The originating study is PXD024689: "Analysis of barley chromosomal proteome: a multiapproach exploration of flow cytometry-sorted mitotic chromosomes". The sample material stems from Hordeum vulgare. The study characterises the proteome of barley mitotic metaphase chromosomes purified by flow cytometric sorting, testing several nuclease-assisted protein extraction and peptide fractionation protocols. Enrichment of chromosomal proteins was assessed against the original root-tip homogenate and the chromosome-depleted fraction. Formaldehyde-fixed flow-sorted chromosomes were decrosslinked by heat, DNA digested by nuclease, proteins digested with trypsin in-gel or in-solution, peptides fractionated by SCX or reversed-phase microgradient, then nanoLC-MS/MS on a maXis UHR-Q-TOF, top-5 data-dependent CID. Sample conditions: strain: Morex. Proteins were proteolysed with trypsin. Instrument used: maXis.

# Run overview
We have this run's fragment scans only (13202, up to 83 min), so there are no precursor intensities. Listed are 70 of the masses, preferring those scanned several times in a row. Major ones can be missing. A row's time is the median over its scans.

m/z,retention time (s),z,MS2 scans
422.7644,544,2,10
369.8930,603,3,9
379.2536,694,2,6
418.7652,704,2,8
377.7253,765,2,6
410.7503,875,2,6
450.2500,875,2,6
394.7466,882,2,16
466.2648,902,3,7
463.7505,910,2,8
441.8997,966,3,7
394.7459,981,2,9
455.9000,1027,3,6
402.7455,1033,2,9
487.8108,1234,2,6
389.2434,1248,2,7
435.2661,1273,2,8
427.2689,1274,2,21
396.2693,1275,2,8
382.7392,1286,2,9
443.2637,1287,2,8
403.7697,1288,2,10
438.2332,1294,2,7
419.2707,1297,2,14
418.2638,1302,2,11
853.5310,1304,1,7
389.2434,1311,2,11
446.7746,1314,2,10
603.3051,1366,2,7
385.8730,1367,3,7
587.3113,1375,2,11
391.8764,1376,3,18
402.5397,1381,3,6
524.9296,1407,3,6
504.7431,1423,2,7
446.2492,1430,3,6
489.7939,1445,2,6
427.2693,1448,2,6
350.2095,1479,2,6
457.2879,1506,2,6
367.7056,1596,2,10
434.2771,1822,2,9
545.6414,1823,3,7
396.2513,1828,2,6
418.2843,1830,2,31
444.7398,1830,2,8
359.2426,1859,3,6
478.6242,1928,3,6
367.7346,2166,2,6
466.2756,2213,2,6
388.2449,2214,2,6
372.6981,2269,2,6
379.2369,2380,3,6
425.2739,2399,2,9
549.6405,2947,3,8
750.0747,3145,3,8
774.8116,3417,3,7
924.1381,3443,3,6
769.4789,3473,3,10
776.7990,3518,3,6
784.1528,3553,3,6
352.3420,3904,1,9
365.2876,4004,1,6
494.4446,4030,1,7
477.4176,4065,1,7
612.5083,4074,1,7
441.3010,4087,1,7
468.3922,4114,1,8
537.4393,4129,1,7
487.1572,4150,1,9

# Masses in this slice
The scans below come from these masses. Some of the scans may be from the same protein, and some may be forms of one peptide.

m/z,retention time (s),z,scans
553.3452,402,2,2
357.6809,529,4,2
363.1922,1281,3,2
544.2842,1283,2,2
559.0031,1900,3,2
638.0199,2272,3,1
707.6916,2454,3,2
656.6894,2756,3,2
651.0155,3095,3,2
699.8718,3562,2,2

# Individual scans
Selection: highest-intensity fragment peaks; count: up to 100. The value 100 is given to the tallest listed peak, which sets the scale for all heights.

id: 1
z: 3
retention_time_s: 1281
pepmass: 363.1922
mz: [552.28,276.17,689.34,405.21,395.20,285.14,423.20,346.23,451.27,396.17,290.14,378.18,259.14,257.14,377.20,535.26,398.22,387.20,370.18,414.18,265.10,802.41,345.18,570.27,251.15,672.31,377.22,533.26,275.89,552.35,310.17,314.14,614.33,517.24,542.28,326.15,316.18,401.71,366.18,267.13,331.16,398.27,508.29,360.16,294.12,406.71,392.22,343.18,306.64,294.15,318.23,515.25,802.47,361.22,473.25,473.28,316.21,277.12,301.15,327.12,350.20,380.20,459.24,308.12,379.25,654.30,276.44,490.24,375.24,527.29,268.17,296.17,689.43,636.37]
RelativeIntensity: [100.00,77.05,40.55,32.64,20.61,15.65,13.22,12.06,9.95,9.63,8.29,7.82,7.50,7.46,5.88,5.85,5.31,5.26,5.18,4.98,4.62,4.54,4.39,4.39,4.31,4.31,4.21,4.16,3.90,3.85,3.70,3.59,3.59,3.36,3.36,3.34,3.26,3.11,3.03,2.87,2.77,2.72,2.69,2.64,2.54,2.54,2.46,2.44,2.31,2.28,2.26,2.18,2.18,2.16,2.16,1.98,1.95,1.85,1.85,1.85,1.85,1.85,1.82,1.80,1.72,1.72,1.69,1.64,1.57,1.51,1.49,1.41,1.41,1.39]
Annotation:
* 276.17 = y2 +TR
* 405.21 = y3 +E
* 552.28 = y4 +F
* 689.34 = y5 +H
* 259.14 = y2-NH3
* 387.20 = y3-H2O
* 535.26 = y4-NH3
* 672.31 = y5-NH3
* 251.15 = internal LH
* 277.12 = internal FE
* 396.17 = internal HFE-H2O
* 398.22 = internal LHF
* 414.18 = internal HFE
* 423.20 = internal GDLH
Top candidate: IGDLHFETR
ID confidence: 99%

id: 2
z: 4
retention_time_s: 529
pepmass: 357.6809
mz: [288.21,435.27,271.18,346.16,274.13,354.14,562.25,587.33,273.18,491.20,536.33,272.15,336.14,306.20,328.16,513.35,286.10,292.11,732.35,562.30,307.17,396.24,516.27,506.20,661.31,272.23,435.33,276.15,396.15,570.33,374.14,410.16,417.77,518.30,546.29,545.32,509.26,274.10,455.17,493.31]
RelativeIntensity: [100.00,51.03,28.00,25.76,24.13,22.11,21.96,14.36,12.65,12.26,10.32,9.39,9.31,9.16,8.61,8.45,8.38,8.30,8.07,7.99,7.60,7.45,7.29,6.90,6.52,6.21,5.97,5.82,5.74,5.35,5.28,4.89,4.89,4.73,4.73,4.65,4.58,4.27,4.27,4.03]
Annotation:
* 288.21 = y2 +IR
* 435.27 = y3 +F
* 516.27 = b5
* 732.35 = b7 +TD
* 271.18 = y2-NH3
* 336.14 = internal HTD-H2O
* 346.16 = internal AHH
* 354.14 = internal HTD
* 491.20 = internal HHTD
Top candidate: AVAHHTDC[+57.0215]TFIR
ID confidence: 90%

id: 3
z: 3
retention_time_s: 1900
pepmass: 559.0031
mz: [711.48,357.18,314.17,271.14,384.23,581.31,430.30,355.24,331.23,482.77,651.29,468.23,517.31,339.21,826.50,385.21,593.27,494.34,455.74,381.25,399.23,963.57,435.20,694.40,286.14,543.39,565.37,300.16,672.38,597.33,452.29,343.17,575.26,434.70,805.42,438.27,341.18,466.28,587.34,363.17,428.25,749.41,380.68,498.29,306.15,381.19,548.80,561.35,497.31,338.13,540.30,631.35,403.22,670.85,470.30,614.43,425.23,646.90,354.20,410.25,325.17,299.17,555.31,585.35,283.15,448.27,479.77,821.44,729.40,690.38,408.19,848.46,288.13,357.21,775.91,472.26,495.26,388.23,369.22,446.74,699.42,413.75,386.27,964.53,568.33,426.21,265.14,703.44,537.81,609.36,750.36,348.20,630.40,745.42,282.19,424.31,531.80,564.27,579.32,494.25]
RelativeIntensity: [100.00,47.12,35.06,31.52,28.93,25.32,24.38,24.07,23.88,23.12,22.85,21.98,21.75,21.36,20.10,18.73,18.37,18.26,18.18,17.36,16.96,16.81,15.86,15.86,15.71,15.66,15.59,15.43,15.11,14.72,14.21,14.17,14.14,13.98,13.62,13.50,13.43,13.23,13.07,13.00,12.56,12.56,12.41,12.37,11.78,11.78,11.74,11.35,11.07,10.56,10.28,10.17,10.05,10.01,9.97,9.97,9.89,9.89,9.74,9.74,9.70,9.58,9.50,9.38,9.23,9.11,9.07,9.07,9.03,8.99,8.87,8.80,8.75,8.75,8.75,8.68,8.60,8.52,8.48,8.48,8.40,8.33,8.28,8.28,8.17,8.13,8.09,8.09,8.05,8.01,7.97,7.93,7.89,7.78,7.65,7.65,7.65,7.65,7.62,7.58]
Annotation:
* 331.23 = y3 +LAK
* 430.30 = y4 +V
* 543.39 = y5 +I
* 614.43 = y6 +A
* 711.48 = y7 +P
* 826.50 = y8 +D
* 413.75 = y8²⁺
* 963.57 = y9 +H
* 271.14 = b3 +AAQ
* 384.23 = b4 +L
* 497.31 = b5 +L
* 964.53 = b9
* 482.77 = b9²⁺
* 355.24 = internal QLL
* 381.25 = internal PAIV
* 466.28 = internal LSKH
* 468.23 = internal SKHD
* 494.34 = internal PAIVL
Top candidate: AAQLLSKHDPAIVLAK
ID confidence: 90%

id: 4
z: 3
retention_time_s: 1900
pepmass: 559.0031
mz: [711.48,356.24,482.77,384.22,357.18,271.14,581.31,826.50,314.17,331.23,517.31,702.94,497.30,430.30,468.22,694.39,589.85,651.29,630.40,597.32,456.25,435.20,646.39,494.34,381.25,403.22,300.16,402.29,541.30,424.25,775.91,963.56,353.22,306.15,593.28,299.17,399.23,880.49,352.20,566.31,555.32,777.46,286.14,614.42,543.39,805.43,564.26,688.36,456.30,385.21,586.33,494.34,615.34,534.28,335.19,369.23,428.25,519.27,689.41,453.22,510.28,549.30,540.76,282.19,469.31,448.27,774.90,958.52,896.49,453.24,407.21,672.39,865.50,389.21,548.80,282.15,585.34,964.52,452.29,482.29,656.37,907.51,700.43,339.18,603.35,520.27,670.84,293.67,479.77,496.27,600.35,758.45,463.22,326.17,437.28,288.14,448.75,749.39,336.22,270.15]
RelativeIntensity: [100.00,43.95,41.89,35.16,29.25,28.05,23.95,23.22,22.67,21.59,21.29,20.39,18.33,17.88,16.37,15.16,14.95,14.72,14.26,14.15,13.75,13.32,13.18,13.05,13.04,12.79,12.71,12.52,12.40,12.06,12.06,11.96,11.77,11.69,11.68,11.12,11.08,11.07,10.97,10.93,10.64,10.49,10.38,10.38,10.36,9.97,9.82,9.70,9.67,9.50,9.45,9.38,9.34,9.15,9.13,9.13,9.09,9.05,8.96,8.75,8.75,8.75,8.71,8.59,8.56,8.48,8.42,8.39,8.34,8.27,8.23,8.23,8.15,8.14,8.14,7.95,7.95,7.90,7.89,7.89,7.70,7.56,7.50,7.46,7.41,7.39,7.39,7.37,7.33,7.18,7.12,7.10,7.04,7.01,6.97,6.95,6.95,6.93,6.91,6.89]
Same precursor as scan 3 and at about the same time. The peaks in common include scan 3's b9²⁺, y3, y4, y5, y6, y7, y8 and y9.
Annotation:
* 331.23 = y3 +LAK
* 430.30 = y4 +V
* 543.39 = y5 +I
* 614.42 = y6 +A
* 711.48 = y7 +P
* 356.24 = y7²⁺
* 826.50 = y8 +D
* 963.56 = y9 +H
* 482.29 = y9²⁺
* 589.85 = y11²⁺ +SK
* 646.39 = y12²⁺ +L
* 702.94 = y13²⁺ +L
* 271.14 = b3 +AAQ
* 384.22 = b4 +L
* 497.30 = b5 +L
* 964.52 = b9
* 482.77 = b9²⁺
* 758.45 = y14-NH3²⁺
* 469.31 = a5
* 381.25 = internal PAIV
* 468.22 = internal SKHD
* 494.34 = internal PAIVL
Top candidate: AAQLLSKHDPAIVLAK
ID confidence: 90%

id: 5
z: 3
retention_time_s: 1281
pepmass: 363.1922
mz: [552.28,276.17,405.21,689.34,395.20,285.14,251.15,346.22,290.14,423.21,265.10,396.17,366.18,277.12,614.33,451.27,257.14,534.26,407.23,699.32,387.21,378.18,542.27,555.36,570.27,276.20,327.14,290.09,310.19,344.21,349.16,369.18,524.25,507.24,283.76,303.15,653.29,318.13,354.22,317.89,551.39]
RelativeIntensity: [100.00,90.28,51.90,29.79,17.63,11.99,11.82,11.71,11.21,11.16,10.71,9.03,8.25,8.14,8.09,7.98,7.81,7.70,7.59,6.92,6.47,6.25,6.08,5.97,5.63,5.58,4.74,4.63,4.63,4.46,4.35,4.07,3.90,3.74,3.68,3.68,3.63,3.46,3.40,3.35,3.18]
The same precursor as scan 1 and at about the same time. Shared peaks include scan 1's y2, y3, y4 and y5.
Annotation:
* 276.17 = y2 +TR
* 405.21 = y3 +E
* 552.28 = y4 +F
* 689.34 = y5 +H
* 387.21 = y3-H2O
* 534.26 = y4-H2O
* 251.15 = internal LH
* 257.14 = internal HF-CO
* 285.14 = internal HF
* 366.18 = internal DLH
Top candidate: IGDLHFETR
ID confidence: 99%

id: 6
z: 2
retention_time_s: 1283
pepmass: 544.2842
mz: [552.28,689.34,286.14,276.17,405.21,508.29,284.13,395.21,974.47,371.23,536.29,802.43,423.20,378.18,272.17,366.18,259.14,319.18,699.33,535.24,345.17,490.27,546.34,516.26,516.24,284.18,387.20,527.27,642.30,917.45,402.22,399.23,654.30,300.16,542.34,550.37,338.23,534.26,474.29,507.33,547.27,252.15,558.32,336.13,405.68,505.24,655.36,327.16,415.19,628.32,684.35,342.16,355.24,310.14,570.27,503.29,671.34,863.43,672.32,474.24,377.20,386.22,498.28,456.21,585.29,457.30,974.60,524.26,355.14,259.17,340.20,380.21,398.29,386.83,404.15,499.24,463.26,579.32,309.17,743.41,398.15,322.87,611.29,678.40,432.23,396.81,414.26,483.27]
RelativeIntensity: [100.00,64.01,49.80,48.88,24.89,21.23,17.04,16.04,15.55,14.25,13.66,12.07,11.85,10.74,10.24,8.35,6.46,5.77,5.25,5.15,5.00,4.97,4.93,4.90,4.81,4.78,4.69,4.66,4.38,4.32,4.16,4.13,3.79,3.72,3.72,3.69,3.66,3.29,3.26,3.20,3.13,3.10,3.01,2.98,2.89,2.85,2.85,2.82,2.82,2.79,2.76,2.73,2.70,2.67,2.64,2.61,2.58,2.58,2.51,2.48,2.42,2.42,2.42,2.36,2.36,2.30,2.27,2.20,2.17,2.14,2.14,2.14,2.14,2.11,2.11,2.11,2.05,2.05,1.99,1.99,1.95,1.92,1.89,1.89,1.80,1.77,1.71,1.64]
Same neutral mass as scan 1, at another charge and at about the same time. Shared peaks include scan 1's y2, y3, y4 and y5.
Annotation:
* 276.17 = y2 +TR
* 405.21 = y3 +E
* 552.28 = y4 +F
* 689.34 = y5 +H
* 345.17 = y5²⁺
* 802.43 = y6 +L
* 917.45 = y7 +D
* 974.47 = y8 +G
* 286.14 = b3 +IGD
* 399.23 = b4 +L
* 536.29 = b5 +H
* 259.14 = y2-NH3
* 672.32 = y5-NH3
* 371.23 = a4
* 508.29 = a5
* 366.18 = internal DLH
* 423.20 = internal GDLH
Top candidate: IGDLHFETR
ID confidence: 99%

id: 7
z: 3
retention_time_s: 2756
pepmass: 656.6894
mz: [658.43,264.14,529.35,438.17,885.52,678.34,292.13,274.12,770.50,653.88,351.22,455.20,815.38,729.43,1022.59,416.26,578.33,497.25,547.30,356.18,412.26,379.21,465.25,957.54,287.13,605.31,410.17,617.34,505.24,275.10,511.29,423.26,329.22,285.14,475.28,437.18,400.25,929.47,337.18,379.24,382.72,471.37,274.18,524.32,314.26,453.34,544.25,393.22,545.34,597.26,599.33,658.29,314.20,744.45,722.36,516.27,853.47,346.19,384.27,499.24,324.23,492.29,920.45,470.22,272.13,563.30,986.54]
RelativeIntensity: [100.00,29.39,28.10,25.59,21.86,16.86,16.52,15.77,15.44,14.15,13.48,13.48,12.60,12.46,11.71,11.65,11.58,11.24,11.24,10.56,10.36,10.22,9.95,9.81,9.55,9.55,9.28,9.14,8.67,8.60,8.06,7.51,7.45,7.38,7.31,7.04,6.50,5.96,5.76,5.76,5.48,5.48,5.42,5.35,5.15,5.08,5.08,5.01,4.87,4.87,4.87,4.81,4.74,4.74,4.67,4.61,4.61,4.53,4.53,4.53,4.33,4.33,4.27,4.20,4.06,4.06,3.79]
Annotation:
* 416.26 = y3 +QIR
* 529.35 = y4 +L
* 770.50 = y6 +LQ
* 885.52 = y7 +D
* 1022.59 = y8 +H
* 292.13 = b2 +QY
* 455.20 = b3 +Y
* 274.12 = b2-H2O
* 275.10 = b2-NH3
* 437.18 = b3-H2O
* 438.17 = b3-NH3
* 678.34 = b5-H2O
* 815.38 = b6-H2O
* 264.14 = a2
* 492.29 = internal LQHI
* 516.27 = internal QHIH
Top candidate: QYYLQHIHDLQLQIR
ID confidence: 99%

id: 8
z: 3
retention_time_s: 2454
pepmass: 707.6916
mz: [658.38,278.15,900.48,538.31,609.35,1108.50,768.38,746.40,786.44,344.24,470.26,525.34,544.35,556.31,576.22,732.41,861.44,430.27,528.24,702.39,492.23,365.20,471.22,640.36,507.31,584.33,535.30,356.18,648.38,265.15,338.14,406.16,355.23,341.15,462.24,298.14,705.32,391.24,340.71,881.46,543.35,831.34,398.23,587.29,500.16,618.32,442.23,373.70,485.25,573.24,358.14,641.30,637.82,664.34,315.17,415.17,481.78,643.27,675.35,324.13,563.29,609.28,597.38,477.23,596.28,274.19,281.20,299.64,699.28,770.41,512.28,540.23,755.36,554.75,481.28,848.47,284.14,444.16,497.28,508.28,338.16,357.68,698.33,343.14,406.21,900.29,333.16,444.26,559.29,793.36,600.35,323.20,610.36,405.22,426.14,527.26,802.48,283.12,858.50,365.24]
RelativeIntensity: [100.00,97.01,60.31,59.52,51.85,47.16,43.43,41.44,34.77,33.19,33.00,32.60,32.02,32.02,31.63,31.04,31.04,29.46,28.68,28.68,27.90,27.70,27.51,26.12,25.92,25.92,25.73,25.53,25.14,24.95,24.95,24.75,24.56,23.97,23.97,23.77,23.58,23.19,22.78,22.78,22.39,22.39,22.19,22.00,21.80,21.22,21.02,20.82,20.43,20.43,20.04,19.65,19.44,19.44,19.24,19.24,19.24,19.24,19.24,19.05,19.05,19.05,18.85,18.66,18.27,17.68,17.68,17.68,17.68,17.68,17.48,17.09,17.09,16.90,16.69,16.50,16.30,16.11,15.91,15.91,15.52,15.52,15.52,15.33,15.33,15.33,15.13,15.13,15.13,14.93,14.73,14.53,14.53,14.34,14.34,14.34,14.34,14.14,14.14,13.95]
Annotation:
* 278.15 = y2 +MK
* 391.24 = y3 +L
* 538.31 = y4 +F
* 609.35 = y5 +A
* 746.40 = y6 +H
* 373.70 = y6²⁺
* 861.44 = y7 +D
* 1108.50 = y9 +SC[+57.0215]
* 554.75 = y9²⁺
* 430.27 = b4
* 543.35 = b5 +I
* 658.38 = b6 +D
* 786.44 = b7 +Q
* 900.48 = b8 +N
* 365.20 = y6-NH3²⁺
* 525.34 = b5-H2O
* 640.36 = b6-H2O
* 442.23 = b8-NH3²⁺
* 324.13 = internal DHA
* 358.14 = internal DQN
* 471.22 = internal IDQN
* 500.16 = internal SC[+57.0215]DH
Top candidate: KLTSIDQNISC[+57.0215]DHAFLMK
ID confidence: 99%

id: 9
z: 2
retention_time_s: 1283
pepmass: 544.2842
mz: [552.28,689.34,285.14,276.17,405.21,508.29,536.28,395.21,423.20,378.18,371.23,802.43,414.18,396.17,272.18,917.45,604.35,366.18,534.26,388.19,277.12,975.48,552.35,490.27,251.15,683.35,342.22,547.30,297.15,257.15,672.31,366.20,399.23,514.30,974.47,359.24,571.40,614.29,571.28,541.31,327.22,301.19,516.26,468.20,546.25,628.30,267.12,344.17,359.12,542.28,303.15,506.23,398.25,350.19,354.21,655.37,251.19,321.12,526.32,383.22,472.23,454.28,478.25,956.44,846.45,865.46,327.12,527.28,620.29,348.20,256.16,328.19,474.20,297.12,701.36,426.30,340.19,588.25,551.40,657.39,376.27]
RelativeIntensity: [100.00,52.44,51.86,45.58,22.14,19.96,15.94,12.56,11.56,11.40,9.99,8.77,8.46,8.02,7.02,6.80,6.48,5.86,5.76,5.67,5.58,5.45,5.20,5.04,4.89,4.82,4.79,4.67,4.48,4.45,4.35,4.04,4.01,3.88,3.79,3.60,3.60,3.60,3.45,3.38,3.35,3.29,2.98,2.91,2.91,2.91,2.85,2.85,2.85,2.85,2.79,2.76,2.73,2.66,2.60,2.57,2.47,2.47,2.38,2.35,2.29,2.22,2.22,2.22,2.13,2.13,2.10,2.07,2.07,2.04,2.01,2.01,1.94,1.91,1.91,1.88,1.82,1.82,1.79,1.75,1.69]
Same precursor as scan 6 and at about the same time. Shared peaks include scan 6's b5, y2, y3, y4, y5, y6, y7 and y8.
Annotation:
* 276.17 = y2 +TR
* 405.21 = y3 +E
* 552.28 = y4 +F
* 689.34 = y5 +H
* 802.43 = y6 +L
* 917.45 = y7 +D
* 974.47 = y8 +G
* 399.23 = b4
* 536.28 = b5 +H
* 683.35 = b6 +F
* 388.19 = y3-NH3
* 672.31 = y5-NH3
* 371.23 = a4
* 508.29 = a5
* 251.15 = internal LH
* 277.12 = internal FE
* 285.14 = internal HF
* 366.18 = internal DLH
* 423.20 = internal GDLH
Top candidate: IGDLHFETR
ID confidence: 99%

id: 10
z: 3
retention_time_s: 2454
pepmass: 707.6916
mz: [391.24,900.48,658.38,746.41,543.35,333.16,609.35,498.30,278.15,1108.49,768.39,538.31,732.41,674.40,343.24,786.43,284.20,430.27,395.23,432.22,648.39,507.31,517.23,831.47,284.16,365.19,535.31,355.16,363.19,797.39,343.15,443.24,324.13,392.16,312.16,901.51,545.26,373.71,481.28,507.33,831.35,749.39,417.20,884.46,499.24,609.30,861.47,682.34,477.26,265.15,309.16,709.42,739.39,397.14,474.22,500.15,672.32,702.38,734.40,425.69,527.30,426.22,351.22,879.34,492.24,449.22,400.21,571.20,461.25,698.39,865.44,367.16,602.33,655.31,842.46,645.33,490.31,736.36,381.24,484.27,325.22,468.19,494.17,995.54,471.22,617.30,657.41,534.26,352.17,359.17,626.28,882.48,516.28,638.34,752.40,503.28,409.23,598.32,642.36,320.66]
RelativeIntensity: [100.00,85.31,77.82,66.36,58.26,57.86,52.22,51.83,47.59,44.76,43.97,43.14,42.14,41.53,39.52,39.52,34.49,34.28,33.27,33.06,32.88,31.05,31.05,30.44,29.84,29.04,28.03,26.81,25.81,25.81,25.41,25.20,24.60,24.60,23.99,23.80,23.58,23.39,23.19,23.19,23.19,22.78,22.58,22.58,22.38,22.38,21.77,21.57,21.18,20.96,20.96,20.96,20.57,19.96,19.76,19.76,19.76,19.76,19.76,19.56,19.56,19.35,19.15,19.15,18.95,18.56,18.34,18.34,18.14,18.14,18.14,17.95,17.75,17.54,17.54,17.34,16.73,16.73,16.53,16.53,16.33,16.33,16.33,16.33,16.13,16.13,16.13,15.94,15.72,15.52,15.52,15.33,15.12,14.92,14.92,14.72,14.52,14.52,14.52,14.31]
Same precursor as scan 8 and at about the same time. Recurring here: that scan's b8, y2, y3, y4, y5, y6, y6²⁺ and y9.
Annotation:
* 278.15 = y2 +MK
* 391.24 = y3 +L
* 538.31 = y4 +F
* 609.35 = y5 +A
* 746.41 = y6 +H
* 373.71 = y6²⁺
* 1108.49 = y9 +SC[+57.0215]D
* 343.24 = b3 +KLT
* 430.27 = b4 +S
* 543.35 = b5 +I
* 658.38 = b6 +D
* 786.43 = b7 +Q
* 900.48 = b8 +N
* 365.19 = y6-NH3²⁺
* 325.22 = b3-H2O
* 882.48 = b8-H2O
* 995.54 = b9-H2O
* 417.20 = internal TSID
* 471.22 = internal IDQN
Top candidate: KLTSIDQNISC[+57.0215]DHAFLMK
ID confidence: 99%

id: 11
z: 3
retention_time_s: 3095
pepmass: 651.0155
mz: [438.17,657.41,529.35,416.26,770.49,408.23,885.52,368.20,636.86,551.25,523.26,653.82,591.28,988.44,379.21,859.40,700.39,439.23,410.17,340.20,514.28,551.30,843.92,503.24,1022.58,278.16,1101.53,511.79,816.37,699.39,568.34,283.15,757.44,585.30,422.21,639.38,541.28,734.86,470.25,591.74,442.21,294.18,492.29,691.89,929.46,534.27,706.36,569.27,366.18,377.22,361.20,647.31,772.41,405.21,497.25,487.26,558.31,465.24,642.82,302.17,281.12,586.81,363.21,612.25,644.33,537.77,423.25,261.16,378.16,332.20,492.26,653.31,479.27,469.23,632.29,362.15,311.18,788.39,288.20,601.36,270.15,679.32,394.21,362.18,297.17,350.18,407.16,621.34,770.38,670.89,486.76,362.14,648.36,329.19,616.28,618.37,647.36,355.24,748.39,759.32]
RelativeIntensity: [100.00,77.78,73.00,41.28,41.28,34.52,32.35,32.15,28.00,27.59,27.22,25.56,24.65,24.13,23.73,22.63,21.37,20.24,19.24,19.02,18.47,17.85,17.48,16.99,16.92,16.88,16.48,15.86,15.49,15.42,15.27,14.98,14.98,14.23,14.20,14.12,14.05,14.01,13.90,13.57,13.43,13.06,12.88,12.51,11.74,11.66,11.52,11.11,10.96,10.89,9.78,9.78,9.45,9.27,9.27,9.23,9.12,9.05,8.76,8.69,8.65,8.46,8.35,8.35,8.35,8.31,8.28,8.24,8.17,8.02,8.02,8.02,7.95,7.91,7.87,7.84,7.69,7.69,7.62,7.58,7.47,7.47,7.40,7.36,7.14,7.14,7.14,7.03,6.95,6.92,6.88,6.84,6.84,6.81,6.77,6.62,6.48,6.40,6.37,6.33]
Relative to scan 7, this peptide measures about 17.02 Da lighter. The peaks in common include that scan's y3, y4, y6, y7 and y8. Moved by the same mass: that scan's b3 to 438.17.
Annotation:
* 288.20 = y2 +IR
* 416.26 = y3 +Q
* 529.35 = y4 +L
* 657.41 = y5 +Q
* 770.49 = y6 +L
* 885.52 = y7 +D
* 1022.58 = y8 +H
* 511.79 = y8²⁺
* 568.34 = y9²⁺ +I
* 636.86 = y10²⁺ +H
* 757.44 = y12²⁺ +LQ
* 438.17 = b3 +[-17.0265]-QYY
* 551.25 = b4 +L
* 679.32 = b5 +Q
* 816.37 = b6 +H
* 929.46 = b7 +I
* 465.24 = b7²⁺
* 591.28 = b9²⁺ +HD
* 691.89 = y11-H2O²⁺
* 410.17 = a3
* 523.26 = a4
* 355.24 = internal LQL
* 366.18 = internal IHD
* 379.21 = internal LQH
* 405.21 = internal YLQ
* 479.27 = internal IHDL
Top candidate: [-17.0265]-QYYLQHIHDLQLQIR
ID confidence: 99%

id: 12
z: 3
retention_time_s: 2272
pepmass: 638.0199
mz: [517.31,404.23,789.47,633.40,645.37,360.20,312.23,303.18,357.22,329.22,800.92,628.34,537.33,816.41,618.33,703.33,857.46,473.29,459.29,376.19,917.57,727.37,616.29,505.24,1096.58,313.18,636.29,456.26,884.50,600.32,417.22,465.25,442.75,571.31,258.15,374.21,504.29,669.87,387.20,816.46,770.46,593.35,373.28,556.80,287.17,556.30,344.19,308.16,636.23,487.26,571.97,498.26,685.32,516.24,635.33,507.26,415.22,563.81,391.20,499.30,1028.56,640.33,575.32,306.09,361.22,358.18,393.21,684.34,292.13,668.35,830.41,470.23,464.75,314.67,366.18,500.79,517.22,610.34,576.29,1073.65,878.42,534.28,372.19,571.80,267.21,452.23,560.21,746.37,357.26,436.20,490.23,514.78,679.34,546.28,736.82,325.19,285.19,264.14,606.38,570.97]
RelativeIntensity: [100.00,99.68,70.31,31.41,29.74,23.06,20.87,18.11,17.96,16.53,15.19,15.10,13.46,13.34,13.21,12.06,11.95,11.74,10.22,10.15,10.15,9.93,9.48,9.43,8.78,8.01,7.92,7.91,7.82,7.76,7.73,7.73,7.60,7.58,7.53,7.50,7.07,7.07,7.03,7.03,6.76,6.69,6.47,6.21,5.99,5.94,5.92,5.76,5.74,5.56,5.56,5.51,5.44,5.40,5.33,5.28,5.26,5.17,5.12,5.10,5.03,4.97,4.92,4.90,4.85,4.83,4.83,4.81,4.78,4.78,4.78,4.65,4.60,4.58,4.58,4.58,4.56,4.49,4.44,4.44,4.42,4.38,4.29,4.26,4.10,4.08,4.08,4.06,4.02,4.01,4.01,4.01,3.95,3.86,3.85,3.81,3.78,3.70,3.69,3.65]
Annotation:
* 373.28 = y3 +LLK
* 633.40 = y5 +PY
* 770.46 = y6 +H
* 884.50 = y7 +N
* 442.75 = y7²⁺
* 1096.58 = y9 +PD
* 669.87 = y11²⁺ +KN
* 727.37 = y12²⁺ +D
* 800.92 = y13²⁺ +F
* 534.28 = y13³⁺
* 857.46 = y14²⁺ +I
* 571.97 = y14³⁺
* 312.23 = b3 +VVI
* 816.46 = b7
* 1028.56 = b9 +PD
* 514.78 = b9²⁺
* 571.80 = b10²⁺ +N
* 640.33 = b11²⁺ +H
Top candidate: VVIFDKNPDNHPYLLK
ID confidence: 99%

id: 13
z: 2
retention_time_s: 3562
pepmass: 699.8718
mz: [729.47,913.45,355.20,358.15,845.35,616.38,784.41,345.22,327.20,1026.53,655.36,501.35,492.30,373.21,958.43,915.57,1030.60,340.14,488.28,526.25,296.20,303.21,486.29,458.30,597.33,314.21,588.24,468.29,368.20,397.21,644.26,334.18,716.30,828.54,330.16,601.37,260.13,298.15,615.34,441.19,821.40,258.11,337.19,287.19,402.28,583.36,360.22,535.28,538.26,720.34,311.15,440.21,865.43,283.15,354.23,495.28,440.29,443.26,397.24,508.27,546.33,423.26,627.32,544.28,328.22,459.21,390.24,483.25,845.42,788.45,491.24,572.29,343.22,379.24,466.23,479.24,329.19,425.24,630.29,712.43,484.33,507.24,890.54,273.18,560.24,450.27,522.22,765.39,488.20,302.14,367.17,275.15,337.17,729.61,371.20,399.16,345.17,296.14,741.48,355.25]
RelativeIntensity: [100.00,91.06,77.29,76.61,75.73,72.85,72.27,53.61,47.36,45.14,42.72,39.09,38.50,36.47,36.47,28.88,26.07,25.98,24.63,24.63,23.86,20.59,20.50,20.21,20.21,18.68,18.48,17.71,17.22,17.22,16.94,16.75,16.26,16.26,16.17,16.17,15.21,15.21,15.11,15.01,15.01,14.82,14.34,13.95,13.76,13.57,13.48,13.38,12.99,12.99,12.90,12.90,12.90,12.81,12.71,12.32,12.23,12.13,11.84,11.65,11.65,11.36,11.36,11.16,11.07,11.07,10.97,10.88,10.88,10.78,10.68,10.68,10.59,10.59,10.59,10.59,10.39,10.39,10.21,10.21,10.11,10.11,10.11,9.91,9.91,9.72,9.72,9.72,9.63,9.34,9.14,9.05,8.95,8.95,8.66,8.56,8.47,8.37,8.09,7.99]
Annotation:
* 345.22 = y3 +GIR
* 492.30 = y4 +F
* 655.36 = y5 +Y
* 784.41 = y6 +E
* 913.45 = y7 +E
* 1026.53 = y8 +L
* 260.13 = b3 +TAS
* 373.21 = b4 +L
* 486.29 = b5 +L
* 615.34 = b6 +E
* 355.20 = b4-H2O
* 468.29 = b5-H2O
* 597.33 = b6-H2O
* 458.30 = a5
* 296.20 = internal SLL-H2O
* 314.21 = internal SLL
Top candidate: TASLLEEYFGIR
ID confidence: 99%

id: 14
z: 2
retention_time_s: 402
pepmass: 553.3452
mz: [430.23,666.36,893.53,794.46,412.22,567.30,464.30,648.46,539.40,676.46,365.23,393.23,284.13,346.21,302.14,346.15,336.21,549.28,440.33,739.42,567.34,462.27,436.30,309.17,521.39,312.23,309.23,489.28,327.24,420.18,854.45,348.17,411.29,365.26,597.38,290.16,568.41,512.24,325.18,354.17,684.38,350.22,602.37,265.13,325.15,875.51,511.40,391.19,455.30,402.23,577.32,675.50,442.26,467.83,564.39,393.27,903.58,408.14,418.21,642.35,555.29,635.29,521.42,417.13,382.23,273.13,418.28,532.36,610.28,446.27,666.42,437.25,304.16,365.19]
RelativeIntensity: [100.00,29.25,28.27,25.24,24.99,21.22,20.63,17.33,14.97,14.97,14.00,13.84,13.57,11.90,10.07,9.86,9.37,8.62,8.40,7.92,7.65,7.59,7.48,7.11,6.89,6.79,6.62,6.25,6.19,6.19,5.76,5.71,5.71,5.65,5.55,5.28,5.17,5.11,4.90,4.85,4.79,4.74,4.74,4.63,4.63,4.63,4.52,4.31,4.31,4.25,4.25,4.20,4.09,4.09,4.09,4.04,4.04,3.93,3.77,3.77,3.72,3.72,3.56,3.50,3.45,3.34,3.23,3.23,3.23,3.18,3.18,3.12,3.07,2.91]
Annotation:
* 430.23 = y4
* 567.30 = y5 +H
* 666.36 = y6 +V
* 794.46 = y7 +K
* 893.53 = y8 +V
* 312.23 = b3 +VLV
* 440.33 = b4 +K
* 539.40 = b5 +V
* 676.46 = b6 +H
* 412.22 = y4-H2O
* 549.28 = y5-H2O
* 875.51 = y8-H2O
* 521.39 = b5-H2O
* 511.40 = a5
* 648.46 = a6
* 284.13 = internal PEG
* 327.24 = internal VKV
* 365.23 = internal KVH
* 464.30 = internal VKVH
Top candidate: VLVKVHPEGK
ID confidence: 99%

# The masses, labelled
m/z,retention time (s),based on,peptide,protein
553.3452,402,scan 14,VLVKVHPEGK,Predicted protein (F2DC74)
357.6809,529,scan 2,AVAHHTDC[+57.0215]TFIR,Predicted protein (F2DC74)
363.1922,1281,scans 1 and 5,IGDLHFETR,Predicted protein (F2DY97)
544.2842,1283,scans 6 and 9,IGDLHFETR,Predicted protein (F2DY97)
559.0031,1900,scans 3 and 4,AAQLLSKHDPAIVLAK,PDI
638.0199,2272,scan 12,VVIFDKNPDNHPYLLK,PDI
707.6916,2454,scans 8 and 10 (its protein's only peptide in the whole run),KLTSIDQNISC[+57.0215]DHAFLMK,COP9 signalosome complex subunit 3 (F2E7Q5) (rests on one peptide)
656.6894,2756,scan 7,QYYLQHIHDLQLQIR,Predicted protein (F2DC74)
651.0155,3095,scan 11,[-17.0265]-QYYLQHIHDLQLQIR,Predicted protein (F2DC74)
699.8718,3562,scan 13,TASLLEEYFGIR,Predicted protein (F2DY97)

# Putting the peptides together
- Scans 1, 5, 6, 9 and 13: 2 peptides of Predicted protein (LOC123427142, F2DY97). These scans cover residues 53-61 and 628-639 of its 789 residues.
- Scans 2, 7, 11 and 14: 3 peptides of Predicted protein (LOC123407310, F2DC74). These scans cover residues 38-52, 101-110 and 218-229 of its 423 residues.
- Scans 3, 4 and 12: 2 peptides of Protein disulfide-isomerase (PDI, P80284). These scans cover residues 80-95 and 253-268 of its 513 residues.